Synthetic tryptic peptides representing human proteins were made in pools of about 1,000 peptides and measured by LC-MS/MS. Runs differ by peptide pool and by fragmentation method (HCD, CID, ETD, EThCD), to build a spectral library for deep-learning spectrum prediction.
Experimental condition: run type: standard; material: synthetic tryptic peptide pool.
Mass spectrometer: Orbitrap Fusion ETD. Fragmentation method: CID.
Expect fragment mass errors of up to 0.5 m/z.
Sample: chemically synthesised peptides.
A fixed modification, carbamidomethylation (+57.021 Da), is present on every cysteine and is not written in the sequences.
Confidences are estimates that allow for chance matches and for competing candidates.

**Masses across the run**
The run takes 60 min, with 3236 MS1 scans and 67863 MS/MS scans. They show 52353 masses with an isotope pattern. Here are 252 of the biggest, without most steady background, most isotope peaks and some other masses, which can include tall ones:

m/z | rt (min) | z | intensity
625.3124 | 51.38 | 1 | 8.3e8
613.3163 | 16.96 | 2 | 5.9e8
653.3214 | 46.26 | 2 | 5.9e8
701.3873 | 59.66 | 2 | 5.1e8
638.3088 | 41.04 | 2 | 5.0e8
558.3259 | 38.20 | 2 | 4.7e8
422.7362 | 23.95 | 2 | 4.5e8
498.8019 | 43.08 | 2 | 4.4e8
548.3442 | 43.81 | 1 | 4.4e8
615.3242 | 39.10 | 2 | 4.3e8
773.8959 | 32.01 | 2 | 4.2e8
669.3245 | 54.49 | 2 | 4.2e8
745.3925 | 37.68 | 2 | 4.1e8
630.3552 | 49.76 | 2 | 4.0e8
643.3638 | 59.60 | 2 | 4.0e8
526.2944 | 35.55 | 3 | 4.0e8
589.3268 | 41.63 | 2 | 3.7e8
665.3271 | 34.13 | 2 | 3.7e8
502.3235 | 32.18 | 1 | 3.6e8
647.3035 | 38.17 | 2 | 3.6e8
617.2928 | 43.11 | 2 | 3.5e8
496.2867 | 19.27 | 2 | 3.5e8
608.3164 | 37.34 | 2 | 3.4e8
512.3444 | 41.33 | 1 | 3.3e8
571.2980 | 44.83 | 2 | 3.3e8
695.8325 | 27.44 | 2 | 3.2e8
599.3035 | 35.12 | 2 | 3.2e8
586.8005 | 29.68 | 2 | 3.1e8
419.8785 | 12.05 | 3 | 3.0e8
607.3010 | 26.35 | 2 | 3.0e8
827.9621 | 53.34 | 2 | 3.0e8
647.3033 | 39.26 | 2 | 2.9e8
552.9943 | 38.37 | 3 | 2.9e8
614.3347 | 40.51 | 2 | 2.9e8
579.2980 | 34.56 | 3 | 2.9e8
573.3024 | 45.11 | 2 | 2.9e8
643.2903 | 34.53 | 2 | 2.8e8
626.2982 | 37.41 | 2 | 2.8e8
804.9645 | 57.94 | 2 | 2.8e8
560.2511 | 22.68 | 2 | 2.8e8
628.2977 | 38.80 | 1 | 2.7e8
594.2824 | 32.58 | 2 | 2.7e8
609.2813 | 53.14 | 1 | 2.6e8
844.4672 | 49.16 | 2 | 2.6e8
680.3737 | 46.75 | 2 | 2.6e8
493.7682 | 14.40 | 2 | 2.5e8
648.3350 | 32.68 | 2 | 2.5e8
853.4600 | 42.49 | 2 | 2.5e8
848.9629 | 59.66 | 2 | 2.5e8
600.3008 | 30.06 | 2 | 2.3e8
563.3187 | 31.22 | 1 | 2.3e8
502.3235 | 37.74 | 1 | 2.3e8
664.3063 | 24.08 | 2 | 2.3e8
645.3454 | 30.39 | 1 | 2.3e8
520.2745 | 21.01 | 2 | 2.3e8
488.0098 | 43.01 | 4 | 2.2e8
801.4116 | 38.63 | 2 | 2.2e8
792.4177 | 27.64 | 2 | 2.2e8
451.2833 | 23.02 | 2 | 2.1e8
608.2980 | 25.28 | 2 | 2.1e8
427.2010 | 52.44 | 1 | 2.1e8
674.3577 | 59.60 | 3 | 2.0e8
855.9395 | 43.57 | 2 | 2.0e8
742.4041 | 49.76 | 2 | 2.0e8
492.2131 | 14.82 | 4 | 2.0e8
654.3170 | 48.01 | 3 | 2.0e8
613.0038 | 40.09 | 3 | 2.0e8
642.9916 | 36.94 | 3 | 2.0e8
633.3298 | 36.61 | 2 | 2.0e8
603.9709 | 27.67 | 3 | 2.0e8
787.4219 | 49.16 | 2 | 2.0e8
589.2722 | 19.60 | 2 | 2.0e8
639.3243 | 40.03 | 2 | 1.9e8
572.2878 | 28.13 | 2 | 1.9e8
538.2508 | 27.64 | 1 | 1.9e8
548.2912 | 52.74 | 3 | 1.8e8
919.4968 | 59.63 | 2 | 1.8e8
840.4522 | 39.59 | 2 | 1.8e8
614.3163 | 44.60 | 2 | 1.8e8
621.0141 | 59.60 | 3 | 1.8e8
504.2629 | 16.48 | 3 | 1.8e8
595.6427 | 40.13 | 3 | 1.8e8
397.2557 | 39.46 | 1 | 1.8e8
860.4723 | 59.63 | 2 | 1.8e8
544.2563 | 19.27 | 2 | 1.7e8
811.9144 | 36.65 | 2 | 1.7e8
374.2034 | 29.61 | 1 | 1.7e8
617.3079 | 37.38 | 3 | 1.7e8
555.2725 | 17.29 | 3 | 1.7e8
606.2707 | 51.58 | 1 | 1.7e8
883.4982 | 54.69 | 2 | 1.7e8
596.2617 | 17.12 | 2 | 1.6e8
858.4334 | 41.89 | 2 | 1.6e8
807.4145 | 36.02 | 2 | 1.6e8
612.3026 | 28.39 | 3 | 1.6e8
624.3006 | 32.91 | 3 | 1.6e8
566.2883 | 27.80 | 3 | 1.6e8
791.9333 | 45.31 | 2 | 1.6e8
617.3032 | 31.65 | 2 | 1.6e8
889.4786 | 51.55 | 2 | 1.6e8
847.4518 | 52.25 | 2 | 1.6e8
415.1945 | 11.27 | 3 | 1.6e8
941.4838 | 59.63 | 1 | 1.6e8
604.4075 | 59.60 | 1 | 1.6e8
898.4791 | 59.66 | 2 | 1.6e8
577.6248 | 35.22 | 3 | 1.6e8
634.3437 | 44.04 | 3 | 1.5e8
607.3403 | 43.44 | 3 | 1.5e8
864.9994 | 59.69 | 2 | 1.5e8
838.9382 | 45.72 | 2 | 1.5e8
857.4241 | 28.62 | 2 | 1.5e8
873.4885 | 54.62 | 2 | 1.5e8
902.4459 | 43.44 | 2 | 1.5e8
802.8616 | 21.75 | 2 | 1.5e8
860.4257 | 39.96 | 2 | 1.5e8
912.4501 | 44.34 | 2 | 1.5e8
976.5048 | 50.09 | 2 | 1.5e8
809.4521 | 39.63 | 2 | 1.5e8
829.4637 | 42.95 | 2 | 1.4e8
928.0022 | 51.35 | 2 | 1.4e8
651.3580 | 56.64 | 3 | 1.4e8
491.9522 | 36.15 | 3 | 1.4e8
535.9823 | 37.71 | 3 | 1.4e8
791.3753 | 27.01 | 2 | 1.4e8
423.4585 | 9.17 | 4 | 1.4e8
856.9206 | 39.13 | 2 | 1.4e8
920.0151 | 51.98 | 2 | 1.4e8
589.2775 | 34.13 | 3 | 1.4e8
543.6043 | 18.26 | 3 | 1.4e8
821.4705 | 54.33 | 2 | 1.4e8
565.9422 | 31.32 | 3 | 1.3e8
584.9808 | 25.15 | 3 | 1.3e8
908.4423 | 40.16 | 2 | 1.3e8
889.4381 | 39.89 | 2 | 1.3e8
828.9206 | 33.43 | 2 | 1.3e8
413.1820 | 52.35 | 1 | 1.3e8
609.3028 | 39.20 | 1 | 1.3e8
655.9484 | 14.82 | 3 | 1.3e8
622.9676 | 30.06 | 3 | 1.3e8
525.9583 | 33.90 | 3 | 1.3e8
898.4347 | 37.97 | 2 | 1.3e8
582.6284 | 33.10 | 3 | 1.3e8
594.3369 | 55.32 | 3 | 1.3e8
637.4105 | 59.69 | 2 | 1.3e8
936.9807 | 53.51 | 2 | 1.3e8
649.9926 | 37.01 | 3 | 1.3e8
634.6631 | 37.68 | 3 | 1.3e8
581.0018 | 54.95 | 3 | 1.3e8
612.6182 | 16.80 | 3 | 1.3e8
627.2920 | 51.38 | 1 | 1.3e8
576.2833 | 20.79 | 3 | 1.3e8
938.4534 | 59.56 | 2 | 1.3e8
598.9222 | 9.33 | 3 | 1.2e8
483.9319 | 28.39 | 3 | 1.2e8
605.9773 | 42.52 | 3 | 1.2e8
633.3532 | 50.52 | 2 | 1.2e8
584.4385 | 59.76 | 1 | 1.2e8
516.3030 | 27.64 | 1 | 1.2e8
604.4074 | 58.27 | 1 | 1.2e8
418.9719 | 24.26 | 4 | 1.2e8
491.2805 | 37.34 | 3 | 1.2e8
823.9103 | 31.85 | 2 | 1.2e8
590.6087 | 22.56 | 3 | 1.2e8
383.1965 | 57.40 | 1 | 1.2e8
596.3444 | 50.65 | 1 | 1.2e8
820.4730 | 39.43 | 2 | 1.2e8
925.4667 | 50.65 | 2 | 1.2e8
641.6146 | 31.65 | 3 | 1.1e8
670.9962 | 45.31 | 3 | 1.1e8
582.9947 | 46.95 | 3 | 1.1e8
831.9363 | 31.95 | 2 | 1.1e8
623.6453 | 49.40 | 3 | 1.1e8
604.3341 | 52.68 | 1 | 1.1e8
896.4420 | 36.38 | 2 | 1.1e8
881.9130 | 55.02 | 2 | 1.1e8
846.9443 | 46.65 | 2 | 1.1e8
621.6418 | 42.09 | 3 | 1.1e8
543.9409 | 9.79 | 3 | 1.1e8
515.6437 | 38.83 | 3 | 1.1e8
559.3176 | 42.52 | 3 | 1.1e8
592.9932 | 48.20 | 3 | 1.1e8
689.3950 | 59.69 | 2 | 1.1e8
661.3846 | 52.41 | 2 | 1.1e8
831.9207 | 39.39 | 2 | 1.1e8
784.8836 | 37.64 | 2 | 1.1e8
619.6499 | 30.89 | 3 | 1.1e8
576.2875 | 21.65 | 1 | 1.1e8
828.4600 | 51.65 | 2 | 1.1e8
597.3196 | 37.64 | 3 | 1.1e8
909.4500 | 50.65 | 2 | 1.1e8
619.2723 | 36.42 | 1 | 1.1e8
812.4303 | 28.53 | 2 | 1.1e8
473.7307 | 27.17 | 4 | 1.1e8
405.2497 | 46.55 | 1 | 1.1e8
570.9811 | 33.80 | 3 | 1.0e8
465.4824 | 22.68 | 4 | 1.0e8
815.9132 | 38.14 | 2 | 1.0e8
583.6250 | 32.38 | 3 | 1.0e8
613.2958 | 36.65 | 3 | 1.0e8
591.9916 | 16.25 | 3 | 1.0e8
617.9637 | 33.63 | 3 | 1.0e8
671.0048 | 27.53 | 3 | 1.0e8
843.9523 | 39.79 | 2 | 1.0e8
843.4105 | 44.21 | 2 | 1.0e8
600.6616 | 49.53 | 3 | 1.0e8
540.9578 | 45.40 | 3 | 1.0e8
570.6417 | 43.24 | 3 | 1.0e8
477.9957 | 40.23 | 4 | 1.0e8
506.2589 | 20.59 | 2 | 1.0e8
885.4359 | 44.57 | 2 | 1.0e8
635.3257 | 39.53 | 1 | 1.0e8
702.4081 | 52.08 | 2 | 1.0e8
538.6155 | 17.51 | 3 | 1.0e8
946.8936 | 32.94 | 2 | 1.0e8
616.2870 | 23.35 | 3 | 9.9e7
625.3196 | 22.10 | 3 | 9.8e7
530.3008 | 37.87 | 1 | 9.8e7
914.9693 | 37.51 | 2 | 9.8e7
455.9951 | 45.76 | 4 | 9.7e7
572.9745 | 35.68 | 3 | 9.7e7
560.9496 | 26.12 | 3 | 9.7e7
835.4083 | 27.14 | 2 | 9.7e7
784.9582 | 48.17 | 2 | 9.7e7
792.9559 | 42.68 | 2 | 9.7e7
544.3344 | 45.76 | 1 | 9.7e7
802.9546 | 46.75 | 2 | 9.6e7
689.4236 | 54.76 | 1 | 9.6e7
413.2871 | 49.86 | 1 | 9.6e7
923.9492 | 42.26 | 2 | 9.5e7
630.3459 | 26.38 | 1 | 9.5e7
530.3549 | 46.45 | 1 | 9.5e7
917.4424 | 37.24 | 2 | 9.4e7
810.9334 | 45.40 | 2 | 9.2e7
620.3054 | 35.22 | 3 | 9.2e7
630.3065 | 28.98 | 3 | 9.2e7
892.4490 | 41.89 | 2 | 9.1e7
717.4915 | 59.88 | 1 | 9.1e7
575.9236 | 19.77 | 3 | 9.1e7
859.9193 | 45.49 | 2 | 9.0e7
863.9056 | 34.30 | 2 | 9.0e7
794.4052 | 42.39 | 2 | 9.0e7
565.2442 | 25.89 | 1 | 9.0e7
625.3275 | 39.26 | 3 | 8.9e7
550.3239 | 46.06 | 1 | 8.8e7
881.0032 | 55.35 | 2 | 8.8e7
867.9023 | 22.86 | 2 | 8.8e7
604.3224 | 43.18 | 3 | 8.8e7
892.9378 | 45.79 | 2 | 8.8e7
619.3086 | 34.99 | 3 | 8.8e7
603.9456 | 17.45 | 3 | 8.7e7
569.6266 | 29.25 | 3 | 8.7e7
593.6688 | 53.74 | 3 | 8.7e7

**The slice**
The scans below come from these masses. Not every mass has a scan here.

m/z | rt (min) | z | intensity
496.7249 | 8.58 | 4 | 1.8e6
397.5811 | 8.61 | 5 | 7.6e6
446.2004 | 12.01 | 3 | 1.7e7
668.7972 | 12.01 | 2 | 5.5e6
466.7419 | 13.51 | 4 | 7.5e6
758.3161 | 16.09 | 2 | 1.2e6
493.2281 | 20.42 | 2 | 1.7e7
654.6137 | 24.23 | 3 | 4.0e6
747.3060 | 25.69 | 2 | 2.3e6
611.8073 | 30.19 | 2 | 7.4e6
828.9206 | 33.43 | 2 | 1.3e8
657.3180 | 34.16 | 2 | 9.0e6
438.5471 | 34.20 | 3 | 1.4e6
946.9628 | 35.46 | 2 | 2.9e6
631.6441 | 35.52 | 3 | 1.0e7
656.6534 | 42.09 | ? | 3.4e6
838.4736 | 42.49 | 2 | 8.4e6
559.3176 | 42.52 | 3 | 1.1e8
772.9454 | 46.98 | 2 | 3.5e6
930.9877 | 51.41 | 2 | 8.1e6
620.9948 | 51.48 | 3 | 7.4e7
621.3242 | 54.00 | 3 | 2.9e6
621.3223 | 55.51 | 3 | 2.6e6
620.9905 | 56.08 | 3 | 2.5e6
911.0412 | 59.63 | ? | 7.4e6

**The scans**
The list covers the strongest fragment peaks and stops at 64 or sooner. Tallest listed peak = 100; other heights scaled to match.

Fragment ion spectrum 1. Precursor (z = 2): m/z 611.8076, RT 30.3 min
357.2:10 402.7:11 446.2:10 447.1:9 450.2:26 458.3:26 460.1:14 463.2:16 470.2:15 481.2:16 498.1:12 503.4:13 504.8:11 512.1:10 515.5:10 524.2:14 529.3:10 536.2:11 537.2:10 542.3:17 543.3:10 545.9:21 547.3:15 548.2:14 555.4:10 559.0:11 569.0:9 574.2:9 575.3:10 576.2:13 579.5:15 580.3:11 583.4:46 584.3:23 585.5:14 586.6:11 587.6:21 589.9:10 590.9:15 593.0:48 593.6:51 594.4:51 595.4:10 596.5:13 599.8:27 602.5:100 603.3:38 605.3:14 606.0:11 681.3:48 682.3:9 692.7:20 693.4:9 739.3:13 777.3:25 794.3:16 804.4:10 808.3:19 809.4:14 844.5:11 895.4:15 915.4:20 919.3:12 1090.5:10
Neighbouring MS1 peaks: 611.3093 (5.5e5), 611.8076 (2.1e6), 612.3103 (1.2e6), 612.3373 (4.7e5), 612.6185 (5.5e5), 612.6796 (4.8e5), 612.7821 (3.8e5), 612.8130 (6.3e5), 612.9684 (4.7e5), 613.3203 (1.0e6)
Candidate: VDITLPHNEAN
Chance of being right: 99%
Assigned peaks: 602.5 prec-H2O++; 681.3 y6; 777.3 y7-NH3; 542.3 b5; 794.3 y7; 895.4 y8; 504.8 y9++; 1090.5 b10; 447.1 y4; 682.3 y6 isotope

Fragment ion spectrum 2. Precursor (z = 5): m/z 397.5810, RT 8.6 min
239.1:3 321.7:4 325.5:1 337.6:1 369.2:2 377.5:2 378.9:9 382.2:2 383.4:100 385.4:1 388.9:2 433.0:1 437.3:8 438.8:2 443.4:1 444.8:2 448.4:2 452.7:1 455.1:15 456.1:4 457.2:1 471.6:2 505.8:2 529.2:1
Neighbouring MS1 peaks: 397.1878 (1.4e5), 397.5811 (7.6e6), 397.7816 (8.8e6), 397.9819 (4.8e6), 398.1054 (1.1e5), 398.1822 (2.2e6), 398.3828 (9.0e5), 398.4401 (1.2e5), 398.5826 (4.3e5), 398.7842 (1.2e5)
Candidate: THTDERPHACHLCGHR
Chance of being right: 90%
Assigned peaks: 383.4 y9+++; 455.1 b4; 456.1 b4 isotope; 321.7 y5++; 239.1 b2; 505.8 y8++; 448.4 b11+++

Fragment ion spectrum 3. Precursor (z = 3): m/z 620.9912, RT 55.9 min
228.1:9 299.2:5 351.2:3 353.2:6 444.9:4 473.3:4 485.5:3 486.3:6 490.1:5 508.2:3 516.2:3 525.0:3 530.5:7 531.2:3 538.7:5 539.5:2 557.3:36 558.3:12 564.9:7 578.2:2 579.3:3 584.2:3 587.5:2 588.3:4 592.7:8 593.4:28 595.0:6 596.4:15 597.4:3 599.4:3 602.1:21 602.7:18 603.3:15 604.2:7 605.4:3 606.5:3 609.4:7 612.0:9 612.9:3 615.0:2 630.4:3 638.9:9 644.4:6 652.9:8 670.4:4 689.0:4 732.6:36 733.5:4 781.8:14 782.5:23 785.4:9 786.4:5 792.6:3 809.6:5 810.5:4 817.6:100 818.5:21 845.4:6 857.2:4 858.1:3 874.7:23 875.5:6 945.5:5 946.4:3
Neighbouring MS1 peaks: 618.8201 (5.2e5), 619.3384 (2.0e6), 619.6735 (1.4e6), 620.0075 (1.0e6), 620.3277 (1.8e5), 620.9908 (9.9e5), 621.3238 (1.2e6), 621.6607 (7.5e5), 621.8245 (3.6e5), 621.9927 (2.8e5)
Candidate: LNAVSHFFCDIPSLLK
Chance of being right: 90%
Assigned peaks: 817.6 y14++; 557.3 y5; 732.6 y12++; 874.7 y15++; 596.4 b10++; 781.8 y13++; 558.3 y5 isotope; 785.4 y7; 228.1 b2; 652.9 b11++; 945.5 y8; 299.2 b3; 786.4 y7 isotope; 473.3 y8++; 670.4 y6; 946.4 y8 isotope

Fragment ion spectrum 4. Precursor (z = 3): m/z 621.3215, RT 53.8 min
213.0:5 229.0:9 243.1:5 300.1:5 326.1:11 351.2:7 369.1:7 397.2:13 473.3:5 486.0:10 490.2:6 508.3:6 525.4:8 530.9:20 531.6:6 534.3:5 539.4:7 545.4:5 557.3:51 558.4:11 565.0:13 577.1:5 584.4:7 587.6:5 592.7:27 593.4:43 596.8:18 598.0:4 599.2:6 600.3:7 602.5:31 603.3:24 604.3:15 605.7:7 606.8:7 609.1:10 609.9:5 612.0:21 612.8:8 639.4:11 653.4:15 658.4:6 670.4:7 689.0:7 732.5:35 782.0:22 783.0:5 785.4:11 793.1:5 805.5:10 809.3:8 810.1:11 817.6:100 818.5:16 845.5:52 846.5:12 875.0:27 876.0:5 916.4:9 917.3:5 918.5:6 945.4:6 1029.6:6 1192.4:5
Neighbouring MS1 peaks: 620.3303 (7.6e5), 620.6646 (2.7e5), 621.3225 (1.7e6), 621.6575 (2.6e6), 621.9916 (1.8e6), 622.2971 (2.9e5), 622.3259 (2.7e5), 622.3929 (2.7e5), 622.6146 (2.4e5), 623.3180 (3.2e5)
Compared with scan 3, this peptide measures about 0.99 Da heavier. The peaks in common include that scan's y6, y7, y8, y8++, y12++, y13++, y14++ and y15++.
Candidate: LN(+0.98)AVSHFFCDIPSLLK
Chance of being right: 99%
Assigned peaks: 817.6 y14++; 557.3 y5; 732.5 y12++; 875.0 y15++; 782.0 y13++; 596.8 b10++; 653.4 b11++ or y6-NH3; 785.4 y7; 558.4 y5 isotope; 486.0 b5; 229.0 b2; 689.0 y11++; 670.4 y6; 945.4 y8; 1192.4 b10; 300.1 b3; 473.3 y8++

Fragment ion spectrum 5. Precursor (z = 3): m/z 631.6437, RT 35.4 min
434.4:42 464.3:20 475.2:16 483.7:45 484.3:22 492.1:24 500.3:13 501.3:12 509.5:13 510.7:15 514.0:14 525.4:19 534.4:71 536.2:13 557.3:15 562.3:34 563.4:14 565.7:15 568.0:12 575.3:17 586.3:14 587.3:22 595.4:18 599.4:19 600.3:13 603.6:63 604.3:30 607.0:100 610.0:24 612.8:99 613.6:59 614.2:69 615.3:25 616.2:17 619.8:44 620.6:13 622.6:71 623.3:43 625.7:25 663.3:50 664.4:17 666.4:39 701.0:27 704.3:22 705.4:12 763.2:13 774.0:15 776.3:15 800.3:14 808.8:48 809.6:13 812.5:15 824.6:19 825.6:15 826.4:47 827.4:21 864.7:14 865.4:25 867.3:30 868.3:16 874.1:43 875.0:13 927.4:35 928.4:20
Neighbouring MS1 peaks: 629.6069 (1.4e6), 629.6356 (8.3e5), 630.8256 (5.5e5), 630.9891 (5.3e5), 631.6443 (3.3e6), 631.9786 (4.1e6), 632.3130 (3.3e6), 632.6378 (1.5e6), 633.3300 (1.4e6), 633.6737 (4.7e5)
Candidate: HDPWPAYVTYTSQTVK
Chance of being right: 99%
Assigned peaks: 534.4 b9++; 663.3 y6; 826.4 y7; 483.7 b8++; 874.1 b15++; 434.4 b7++; 666.4 b11++; 927.4 y8; 562.3 y5; 867.3 b7; 704.3 b6; 827.4 y7 isotope; 928.4 y8 isotope; 464.3 y8++; 824.6 b14++; 595.4 y10++; 664.4 y6 isotope; 475.2 y4; 868.3 b7 isotope; 774.0 b13++; 514.0 y9++; 563.4 y5 isotope; 536.2 b4; 705.4 b6 isotope

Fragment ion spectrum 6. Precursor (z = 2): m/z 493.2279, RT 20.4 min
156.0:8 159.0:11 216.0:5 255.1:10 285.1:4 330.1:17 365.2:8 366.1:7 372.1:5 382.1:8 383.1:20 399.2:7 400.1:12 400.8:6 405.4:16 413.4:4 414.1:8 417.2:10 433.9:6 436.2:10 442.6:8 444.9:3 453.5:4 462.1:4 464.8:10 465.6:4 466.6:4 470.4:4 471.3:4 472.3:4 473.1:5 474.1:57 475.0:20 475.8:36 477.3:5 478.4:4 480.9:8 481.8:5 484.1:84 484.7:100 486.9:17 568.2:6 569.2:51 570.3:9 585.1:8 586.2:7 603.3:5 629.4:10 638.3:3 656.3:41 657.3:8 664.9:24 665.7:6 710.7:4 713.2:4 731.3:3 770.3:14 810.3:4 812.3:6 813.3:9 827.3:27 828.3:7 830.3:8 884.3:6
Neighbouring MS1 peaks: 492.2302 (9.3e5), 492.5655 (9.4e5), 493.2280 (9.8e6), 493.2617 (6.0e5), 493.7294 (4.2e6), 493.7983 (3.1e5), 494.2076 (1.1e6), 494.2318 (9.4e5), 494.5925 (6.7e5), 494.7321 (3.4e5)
Candidate: TGGNSWQVH
Chance of being right: 99%
Assigned peaks: 484.1 prec-H2O++; 569.2 y4; 656.3 y5; 827.3 y7; 383.1 y3; 330.1 b4; 405.4 y7-H2O++; 770.3 y6; 400.1 b5-NH3; 417.2 b5; 255.1 y2; 570.3 y4 isotope; 813.3 b8-NH3; 585.1 b6-H2O; 830.3 b8; 657.3 y5 isotope; 156.0 y1; 442.6 y8++; 414.1 y7++; 365.2 y3-H2O; 399.2 b5-H2O; 828.3 y7 isotope; 884.3 y8; 812.3 b8-H2O; 216.0 b3; 603.3 b6; 810.3 y7-NH3; 713.2 b7-H2O; 285.1 y4++; 731.3 b7; 638.3 y5-H2O

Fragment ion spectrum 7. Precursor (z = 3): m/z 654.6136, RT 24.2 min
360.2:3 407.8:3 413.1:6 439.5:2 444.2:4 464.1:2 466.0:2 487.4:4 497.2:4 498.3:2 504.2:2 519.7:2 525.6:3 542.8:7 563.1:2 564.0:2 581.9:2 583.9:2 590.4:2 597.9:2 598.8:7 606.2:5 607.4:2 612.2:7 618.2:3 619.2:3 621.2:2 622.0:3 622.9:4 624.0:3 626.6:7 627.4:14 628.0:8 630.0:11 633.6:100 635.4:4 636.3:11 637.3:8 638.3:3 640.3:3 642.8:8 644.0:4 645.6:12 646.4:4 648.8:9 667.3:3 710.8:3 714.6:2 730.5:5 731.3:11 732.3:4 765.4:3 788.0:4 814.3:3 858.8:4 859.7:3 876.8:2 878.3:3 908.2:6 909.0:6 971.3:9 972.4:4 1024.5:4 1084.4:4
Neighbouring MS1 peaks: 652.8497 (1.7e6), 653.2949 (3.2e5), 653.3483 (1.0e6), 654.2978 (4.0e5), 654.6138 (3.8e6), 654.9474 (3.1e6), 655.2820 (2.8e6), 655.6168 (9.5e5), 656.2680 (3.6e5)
Candidate: (-17.03)-QYLDHCGNLM(+15.99)SM(+15.99)HNVK
Chance of being right: 99%
Assigned peaks: 627.4 y5-NH3; 731.3 y6; 648.8 prec-H2O+++; 971.3 b8; 730.5 y12++; 788.0 y13++; 732.3 y6 isotope; 497.2 y4; 972.4 b8 isotope; 1084.4 b9; 640.3 b5; 878.3 y7; 581.9 y10++

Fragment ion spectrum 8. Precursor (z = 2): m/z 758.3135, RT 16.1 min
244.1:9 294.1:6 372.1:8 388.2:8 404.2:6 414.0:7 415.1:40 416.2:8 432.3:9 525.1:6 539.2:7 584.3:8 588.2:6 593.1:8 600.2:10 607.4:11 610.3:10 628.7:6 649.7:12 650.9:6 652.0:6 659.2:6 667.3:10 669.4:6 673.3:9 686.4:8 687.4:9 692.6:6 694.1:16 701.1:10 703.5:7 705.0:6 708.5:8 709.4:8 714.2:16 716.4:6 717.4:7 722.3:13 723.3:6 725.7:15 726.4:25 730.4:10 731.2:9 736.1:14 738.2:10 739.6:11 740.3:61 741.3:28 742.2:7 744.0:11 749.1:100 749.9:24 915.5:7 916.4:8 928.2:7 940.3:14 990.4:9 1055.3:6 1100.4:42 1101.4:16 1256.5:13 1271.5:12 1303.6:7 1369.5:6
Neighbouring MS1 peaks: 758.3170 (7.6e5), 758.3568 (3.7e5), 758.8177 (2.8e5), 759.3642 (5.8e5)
Candidate: CVGVCSDGAASM(+15.99)TGK
Chance of being right: 99%
Assigned peaks: 749.1 prec-H2O++; 1100.4 y11; 1101.4 y11 isotope; 940.3 y10; 1256.5 y13; 738.2 y8; 600.2 y12++; 610.3 y6; 416.2 b4; 388.2 a4; 539.2 y5; 1369.5 b14; 628.7 y13++; 669.4 y14-H2O++

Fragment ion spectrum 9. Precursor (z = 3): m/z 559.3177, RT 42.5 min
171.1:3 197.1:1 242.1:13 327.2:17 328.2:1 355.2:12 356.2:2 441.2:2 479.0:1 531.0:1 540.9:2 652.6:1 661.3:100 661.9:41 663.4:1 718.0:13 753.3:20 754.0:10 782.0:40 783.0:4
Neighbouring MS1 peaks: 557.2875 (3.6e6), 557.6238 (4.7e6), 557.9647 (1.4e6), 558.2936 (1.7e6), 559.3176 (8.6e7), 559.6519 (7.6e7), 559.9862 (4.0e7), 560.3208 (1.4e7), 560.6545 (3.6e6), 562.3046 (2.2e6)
Candidate: IGAIPEEIGHLTGLQK
Chance of being right: 90%
Assigned peaks: 661.3 y12++; 782.0 y15++; 753.3 y14++; 327.2 a4; 242.1 b3; 718.0 y13++; 355.2 b4; 171.1 b2; 356.2 b4 isotope

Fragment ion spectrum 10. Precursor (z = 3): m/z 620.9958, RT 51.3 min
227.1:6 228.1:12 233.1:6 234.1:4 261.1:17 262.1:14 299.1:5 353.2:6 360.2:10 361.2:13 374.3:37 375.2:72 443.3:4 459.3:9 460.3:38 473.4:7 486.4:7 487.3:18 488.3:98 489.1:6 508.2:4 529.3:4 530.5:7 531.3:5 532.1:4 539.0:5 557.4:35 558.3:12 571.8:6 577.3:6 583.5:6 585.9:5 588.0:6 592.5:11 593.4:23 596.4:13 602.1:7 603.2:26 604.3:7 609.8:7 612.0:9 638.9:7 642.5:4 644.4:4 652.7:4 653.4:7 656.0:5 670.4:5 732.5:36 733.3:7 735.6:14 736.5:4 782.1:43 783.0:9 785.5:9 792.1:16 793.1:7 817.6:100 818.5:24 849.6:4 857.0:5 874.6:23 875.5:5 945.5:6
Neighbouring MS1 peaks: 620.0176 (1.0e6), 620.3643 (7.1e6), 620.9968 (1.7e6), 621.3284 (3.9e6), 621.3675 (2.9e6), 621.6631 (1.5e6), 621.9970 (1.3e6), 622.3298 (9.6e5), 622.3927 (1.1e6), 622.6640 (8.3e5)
Same precursor as scan 3, but 5 min earlier. The peaks in common include that scan's y6, y7, y8, y8++, y12++, y13++, y14++ and y15++.
Candidate: LNAVSHFFCDIPSLLK
Chance of being right: 99%
Assigned peaks: 817.6 y14++; 782.1 y13++; 460.3 y4; 732.5 y12++; 557.4 y5; 874.6 y15++; 596.4 b10++; 558.3 y5 isotope; 228.1 b2; 785.5 y7; 473.4 y8++; 945.5 y8; 299.1 b3; 670.4 y6; 443.3 y4-NH3

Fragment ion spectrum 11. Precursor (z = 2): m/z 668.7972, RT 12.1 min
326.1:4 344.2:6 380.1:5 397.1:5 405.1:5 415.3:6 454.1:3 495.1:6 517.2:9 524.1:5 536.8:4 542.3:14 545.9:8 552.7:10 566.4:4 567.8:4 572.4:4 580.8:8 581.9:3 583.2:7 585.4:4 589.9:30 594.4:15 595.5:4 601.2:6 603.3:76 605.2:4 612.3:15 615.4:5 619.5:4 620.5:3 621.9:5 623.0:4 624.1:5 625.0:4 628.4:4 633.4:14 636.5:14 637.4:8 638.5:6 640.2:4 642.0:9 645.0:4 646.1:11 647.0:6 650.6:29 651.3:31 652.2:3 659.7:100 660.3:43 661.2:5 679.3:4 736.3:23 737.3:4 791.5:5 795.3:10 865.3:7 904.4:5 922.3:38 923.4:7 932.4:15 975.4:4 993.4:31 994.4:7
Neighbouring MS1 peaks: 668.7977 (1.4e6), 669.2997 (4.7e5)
Candidate: ASGQAGEGHHTGDL
Chance of being right: 99%
Assigned peaks: 659.7 prec-H2O++; 603.3 b13++; 922.3 y9; 993.4 y10; 589.9 y12++; 736.3 y7; 932.4 b10; 633.4 y13++; 542.3 y5; 795.3 b9; 517.2 b11++; 580.8 y12-H2O++; 994.4 y10 isotope; 865.3 y8; 583.2 b7-H2O; 923.4 y9 isotope; 601.2 b7; 344.2 b4; 415.3 b5; 405.1 y4; 397.1 b5-H2O; 737.3 y7 isotope; 679.3 y6; 326.1 b4-H2O; 975.4 y10-H2O; 640.2 b8-H2O; 454.1 b6-H2O

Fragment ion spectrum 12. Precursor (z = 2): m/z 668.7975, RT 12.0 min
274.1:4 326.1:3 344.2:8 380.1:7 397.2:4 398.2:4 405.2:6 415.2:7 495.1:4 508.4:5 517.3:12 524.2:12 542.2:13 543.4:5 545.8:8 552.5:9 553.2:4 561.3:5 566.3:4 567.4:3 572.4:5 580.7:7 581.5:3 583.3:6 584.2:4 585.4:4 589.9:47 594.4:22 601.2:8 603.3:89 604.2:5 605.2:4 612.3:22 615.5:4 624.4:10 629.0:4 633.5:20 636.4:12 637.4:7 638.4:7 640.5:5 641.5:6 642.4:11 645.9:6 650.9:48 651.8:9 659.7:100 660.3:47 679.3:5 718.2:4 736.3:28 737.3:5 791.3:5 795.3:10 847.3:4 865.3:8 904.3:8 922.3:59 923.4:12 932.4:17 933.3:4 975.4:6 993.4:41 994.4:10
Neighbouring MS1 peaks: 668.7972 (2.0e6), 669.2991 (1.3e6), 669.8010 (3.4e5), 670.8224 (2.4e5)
Same precursor as scan 11 and at about the same time. Shared peaks include that scan's y5, y6, y7, y8, y9, y10, y12++ and y13++.
Candidate: ASGQAGEGHHTGDL
Chance of being right: 99%
Assigned peaks: 659.7 prec-H2O++; 603.3 b13++; 922.3 y9; 589.9 y12++; 993.4 y10; 736.3 y7; 633.5 y13++; 932.4 b10; 542.2 y5; 517.3 b11++; 524.2 y5-H2O; 923.4 y9 isotope; 624.4 y13-H2O++; 795.3 b9; 994.4 y10 isotope; 545.8 b12++; 865.3 y8; 344.2 b4; 601.2 b7; 415.2 b5; 583.3 b7-H2O; 975.4 y10-H2O; 405.2 y4; 737.3 y7 isotope; 679.3 y6; 561.3 y11++; 543.4 y5 isotope; 933.3 b10 isotope; 398.2 b5-NH3; 847.3 y8-H2O; 397.2 b5-H2O; 718.2 y7-H2O; 326.1 b4-H2O

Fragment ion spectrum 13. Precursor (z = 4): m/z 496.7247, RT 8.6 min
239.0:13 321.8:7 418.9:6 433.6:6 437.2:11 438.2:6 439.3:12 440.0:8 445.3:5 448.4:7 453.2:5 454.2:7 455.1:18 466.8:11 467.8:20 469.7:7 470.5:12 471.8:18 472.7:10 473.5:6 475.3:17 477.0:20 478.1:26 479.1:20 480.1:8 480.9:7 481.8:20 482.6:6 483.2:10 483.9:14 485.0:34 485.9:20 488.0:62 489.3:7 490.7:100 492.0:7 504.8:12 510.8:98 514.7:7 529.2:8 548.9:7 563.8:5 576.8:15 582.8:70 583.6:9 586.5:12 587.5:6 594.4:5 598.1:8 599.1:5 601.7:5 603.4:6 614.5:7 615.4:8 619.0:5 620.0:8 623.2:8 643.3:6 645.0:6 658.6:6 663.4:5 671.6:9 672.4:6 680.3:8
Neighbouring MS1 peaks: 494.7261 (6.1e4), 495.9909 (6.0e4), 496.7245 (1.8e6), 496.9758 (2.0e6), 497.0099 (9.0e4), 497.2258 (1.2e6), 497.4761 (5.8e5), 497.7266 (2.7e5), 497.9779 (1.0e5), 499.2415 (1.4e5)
Candidate: THTDERPHACHLCGHR
Chance of being right: 98%
Assigned peaks: 510.8 y12+++; 582.8 y14+++; 488.0 b8++; 467.8 y11+++; 455.1 b4; 239.0 b2; 437.2 b4-H2O; 529.2 y4

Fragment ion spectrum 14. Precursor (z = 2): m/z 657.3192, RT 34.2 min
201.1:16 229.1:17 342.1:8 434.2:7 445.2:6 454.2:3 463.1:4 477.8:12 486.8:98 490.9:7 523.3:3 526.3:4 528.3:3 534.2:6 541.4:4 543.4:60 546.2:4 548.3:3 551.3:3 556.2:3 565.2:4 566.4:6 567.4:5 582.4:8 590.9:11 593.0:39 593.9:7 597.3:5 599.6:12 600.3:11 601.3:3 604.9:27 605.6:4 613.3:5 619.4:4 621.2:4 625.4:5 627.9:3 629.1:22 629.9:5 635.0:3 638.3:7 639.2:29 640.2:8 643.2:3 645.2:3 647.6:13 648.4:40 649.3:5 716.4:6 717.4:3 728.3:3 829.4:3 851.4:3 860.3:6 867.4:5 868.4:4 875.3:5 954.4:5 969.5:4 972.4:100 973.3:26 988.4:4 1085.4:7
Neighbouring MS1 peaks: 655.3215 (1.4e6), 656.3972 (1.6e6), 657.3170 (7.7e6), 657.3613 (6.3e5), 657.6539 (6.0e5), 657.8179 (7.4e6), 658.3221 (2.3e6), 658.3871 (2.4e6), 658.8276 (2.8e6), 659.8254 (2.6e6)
Candidate: DILPFQHHGYS
Chance of being right: 99%
Assigned peaks: 972.4 y8; 486.8 y8++; 543.4 y9++; 648.4 prec-H2O++; 604.9 b10++; 973.3 y8 isotope; 229.1 b2; 201.1 a2; 599.6 y10++; 477.8 y8-H2O++; 590.9 y10-H2O++; 600.3 y5; 342.1 b3; 1085.4 y9; 445.2 y4-H2O; 954.4 y8-H2O; 875.3 y7; 463.1 y4; 988.4 b8; 728.3 y6; 851.4 b7; 601.3 y5 isotope

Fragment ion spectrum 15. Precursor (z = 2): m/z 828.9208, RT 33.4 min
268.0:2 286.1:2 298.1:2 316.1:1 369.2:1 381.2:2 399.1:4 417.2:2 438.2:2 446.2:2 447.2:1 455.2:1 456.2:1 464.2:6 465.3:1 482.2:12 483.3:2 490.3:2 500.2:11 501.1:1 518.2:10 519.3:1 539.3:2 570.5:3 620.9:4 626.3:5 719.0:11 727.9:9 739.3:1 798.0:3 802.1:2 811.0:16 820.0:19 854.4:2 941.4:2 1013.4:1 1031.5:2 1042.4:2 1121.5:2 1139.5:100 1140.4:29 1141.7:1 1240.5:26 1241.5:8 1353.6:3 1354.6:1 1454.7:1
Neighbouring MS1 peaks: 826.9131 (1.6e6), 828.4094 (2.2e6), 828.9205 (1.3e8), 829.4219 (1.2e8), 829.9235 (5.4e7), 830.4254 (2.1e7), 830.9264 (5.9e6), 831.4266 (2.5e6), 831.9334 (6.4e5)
Candidate: TTTLTPTSDISTGSFK
Chance of being right: 99%
Assigned peaks: 1139.5 y11; 1140.4 y11 isotope; 1240.5 y12; 820.0 prec-H2O++; 500.2 b5-H2O; 719.0 y14-H2O++; 518.2 b5; 727.9 y14++; 1241.5 y12 isotope; 626.3 y6; 399.1 b4-H2O; 620.9 y12++; 1353.6 y13; 570.5 y11++; 854.4 y8; 286.1 b3-H2O; 941.4 y9; 381.2 y3; 438.2 y4; 1031.5 b10; 539.3 y5; 739.3 y7; 501.1 b5-H2O isotope; 1013.4 b10-H2O; 519.3 b5 isotope; 1354.6 y13 isotope

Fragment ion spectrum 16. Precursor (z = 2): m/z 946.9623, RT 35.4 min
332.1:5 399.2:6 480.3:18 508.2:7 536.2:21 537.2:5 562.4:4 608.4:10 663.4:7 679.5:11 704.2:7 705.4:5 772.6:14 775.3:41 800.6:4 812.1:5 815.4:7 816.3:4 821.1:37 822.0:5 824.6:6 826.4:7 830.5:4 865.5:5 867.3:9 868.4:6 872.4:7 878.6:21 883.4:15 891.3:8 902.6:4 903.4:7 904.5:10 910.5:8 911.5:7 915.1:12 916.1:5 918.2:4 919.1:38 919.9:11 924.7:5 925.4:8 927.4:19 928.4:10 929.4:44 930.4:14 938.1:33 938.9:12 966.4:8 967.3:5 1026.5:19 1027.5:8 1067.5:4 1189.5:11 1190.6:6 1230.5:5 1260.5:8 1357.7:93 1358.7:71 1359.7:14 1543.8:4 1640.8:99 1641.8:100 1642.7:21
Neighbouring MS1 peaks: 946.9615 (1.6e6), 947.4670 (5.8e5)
The same neutral mass as scan 5, in a different charge state and at about the same time. Shared peaks include scan 5's b4, b6, b7, y5, y6, y7 and y8.
Candidate: HDPWPAYVTYTSQTVK
Chance of being right: 99%
Assigned peaks: 1641.8 y14 isotope; 1640.8 y14; 1357.7 y12; 1358.7 y12 isotope; 821.1 y14++; 938.1 prec-H2O++; 878.6 y15++; 536.2 b4; 927.4 y8; 1026.5 y9; 772.6 y13++; 1189.5 y10; 679.5 y12++; 928.4 y8 isotope; 867.3 b7; 966.4 b8; 1027.5 y9 isotope; 1260.5 y11; 704.2 b6; 663.4 y6; 508.2 a4; 826.4 y7; 1190.6 y10 isotope; 868.4 b7 isotope; 1230.5 b10; 537.2 b4 isotope; 332.1 b3-H2O; 967.3 b8 isotope; 1067.5 b9; 562.4 y5; 1543.8 y13

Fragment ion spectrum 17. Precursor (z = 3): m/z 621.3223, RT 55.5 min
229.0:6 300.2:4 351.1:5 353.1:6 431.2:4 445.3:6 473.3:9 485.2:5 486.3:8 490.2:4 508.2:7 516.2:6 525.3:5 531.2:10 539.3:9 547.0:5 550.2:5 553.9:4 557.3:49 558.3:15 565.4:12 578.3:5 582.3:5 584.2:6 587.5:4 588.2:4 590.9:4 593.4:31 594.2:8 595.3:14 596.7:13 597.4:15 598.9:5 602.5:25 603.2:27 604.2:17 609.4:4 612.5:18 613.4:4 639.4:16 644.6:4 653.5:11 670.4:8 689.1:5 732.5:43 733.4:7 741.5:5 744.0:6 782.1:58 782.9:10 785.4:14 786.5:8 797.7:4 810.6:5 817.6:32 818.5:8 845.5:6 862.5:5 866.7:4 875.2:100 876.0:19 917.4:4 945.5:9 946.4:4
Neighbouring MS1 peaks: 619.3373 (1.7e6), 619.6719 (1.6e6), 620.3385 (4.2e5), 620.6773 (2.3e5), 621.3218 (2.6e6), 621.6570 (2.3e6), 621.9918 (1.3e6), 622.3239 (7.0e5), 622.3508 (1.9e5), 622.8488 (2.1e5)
Same precursor as scan 4, but 2 min later. Recurring here: that scan's y6, y7, y8, y8++, y12++, y13++, y14++ and y15++.
Candidate: LN(+0.98)AVSHFFCDIPSLLK
Chance of being right: 98%
Assigned peaks: 875.2 y15++; 782.1 y13++; 557.3 y5; 732.5 y12++; 817.6 y14++; 558.3 y5 isotope; 785.4 y7; 595.3 a6; 596.7 b10++; 653.5 b11++ or y6-NH3; 473.3 y8++; 945.5 y8; 539.3 b9++ or y5-H2O; 486.3 b5; 786.5 y7 isotope; 670.4 y6; 229.0 b2; 946.4 y8 isotope; 300.2 b3; 917.4 b8

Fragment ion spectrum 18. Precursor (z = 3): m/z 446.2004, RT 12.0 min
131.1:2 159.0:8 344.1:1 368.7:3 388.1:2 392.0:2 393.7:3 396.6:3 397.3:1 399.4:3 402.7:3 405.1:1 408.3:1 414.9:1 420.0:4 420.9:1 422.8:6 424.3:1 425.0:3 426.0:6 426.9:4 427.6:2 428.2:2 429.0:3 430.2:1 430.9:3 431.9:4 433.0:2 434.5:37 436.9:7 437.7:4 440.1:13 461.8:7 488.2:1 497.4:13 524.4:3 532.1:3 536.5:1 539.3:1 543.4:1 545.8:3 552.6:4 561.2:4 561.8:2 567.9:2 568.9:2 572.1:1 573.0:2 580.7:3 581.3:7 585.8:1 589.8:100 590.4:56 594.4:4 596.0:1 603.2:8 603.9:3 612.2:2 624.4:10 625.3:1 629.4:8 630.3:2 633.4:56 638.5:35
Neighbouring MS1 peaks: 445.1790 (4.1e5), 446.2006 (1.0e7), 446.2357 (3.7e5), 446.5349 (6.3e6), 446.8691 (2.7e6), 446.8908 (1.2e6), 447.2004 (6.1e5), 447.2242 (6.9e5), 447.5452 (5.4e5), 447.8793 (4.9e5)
The same neutral mass as scan 11, in a different charge state and at about the same time. Shared peaks include that scan's b13++, y12++ and y13++.
Candidate: ASGQAGEGHHTGDL
Chance of being right: 99%
Assigned peaks: 589.8 y12++; 633.4 y13++; 497.4 y10++; 624.4 y13-H2O++; 159.0 b2; 603.2 b13++; 461.8 y9++; 545.8 b12++

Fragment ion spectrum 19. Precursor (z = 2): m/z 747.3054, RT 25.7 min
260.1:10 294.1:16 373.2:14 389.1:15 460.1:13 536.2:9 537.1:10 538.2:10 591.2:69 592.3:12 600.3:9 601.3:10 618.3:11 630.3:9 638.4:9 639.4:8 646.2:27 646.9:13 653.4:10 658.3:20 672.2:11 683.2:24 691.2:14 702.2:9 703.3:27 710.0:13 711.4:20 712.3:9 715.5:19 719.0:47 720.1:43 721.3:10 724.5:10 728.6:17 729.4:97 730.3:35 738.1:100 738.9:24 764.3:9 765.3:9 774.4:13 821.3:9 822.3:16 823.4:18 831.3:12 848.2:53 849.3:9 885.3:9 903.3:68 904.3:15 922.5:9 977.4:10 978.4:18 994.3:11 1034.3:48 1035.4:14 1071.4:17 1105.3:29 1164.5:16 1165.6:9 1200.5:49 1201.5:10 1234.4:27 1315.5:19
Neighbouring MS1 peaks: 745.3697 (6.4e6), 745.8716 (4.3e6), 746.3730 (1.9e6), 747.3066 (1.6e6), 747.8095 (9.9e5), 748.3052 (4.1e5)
Candidate: MQEAWKEPAEDC
Chance of being right: 99%
Assigned peaks: 738.1 prec-H2O++; 591.2 y5; 903.3 b7; 848.2 y7; 1200.5 b10; 1034.3 y8; 1105.3 y9; 646.2 b5; 1234.4 y10; 1315.5 b11; 1071.4 b9; 294.1 y2; 389.1 b3; 904.3 b7 isotope; 1035.4 y8 isotope; 460.1 b4; 774.4 b6; 592.3 y5 isotope; 831.3 y7-NH3; 1201.5 b10 isotope; 260.1 b2; 702.2 y6-H2O; 849.3 y7 isotope; 885.3 b7-H2O

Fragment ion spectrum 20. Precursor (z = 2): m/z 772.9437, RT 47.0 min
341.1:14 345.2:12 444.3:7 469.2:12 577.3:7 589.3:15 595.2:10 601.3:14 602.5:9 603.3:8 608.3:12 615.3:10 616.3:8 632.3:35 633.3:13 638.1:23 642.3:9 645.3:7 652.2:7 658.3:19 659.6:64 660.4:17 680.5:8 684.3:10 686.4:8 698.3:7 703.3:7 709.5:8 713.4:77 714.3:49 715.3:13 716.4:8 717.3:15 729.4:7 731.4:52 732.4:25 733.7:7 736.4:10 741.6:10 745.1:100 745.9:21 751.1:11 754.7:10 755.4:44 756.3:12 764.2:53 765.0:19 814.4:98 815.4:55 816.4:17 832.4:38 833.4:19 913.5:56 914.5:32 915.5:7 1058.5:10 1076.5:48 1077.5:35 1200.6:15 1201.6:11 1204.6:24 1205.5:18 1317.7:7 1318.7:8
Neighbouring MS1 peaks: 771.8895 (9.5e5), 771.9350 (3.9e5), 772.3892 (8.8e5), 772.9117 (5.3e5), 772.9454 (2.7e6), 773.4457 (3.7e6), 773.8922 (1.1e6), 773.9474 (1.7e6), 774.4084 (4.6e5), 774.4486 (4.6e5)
Candidate: NILQYVTPTAVGIR
Chance of being right: 99%
Assigned peaks: 814.4 y8; 713.4 y7; 659.6 y12++; 913.5 y9; 815.4 y8 isotope; 764.2 prec-H2O++; 731.4 b6; 1076.5 y10; 832.4 b7; 632.3 b5; 1077.5 y10 isotope; 914.5 y9 isotope; 732.4 b6 isotope; 1204.6 y11; 833.4 b7 isotope; 1205.5 y11 isotope; 1200.6 b11; 341.1 b3; 633.3 b5 isotope; 345.2 y3; 469.2 b4; 1201.6 b11 isotope; 615.3 b5-NH3; 616.3 y6; 444.3 y4; 1317.7 y12; 703.3 a6

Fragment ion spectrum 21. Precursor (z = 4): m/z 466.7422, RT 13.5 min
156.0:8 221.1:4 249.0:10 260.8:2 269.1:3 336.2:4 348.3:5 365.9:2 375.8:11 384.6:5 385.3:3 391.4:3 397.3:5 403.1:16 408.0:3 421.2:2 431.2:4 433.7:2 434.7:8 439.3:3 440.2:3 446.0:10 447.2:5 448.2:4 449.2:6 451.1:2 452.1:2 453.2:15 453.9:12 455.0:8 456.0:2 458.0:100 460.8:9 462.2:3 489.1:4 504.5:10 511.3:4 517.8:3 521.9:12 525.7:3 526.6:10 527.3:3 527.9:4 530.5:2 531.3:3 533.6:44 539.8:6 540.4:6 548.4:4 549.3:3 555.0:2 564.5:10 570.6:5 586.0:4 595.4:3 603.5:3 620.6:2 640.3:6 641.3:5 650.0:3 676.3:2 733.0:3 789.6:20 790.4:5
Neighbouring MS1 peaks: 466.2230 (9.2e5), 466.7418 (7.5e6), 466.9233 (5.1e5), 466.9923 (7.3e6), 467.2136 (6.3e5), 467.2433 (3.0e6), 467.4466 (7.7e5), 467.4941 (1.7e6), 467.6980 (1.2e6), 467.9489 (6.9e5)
Candidate: EHSIVQKHHQEEIIH
Chance of being right: 99%
Assigned peaks: 533.6 y13+++; 789.6 b13-H2O++; 453.2 y7++; 521.9 y8++; 504.5 y12+++; 249.0 b2-H2O; 156.0 y1; 640.3 y5; 336.2 b3-H2O; 511.3 y4; 269.1 y2

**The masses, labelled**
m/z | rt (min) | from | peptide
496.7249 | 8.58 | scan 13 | THTDERPHACHLCGHR
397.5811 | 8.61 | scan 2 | THTDERPHACHLCGHR
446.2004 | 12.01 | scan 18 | ASGQAGEGHHTGDL
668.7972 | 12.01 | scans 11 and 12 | ASGQAGEGHHTGDL
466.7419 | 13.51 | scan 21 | EHSIVQKHHQEEIIH
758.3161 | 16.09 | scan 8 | CVGVCSDGAASM(+15.99)TGK
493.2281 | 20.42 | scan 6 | TGGNSWQVH
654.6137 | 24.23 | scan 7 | (-17.03)-QYLDHCGNLM(+15.99)SM(+15.99)HNVK
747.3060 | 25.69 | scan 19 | MQEAWKEPAEDC
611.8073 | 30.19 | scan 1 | VDITLPHNEAN
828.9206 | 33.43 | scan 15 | TTTLTPTSDISTGSFK
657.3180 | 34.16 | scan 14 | DILPFQHHGYS
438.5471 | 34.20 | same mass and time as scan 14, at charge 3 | DILPFQHHGYS
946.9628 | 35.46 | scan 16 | HDPWPAYVTYTSQTVK
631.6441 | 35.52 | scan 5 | HDPWPAYVTYTSQTVK
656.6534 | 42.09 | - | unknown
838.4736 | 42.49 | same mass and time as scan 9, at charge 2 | IGAIPEEIGHLTGLQK
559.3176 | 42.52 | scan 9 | IGAIPEEIGHLTGLQK
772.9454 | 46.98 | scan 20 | NILQYVTPTAVGIR
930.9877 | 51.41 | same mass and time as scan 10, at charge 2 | LNAVSHFFCDIPSLLK
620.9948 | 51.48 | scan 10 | LNAVSHFFCDIPSLLK
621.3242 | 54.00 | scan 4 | LN(+0.98)AVSHFFCDIPSLLK
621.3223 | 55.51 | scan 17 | LN(+0.98)AVSHFFCDIPSLLK
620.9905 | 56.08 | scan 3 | LNAVSHFFCDIPSLLK
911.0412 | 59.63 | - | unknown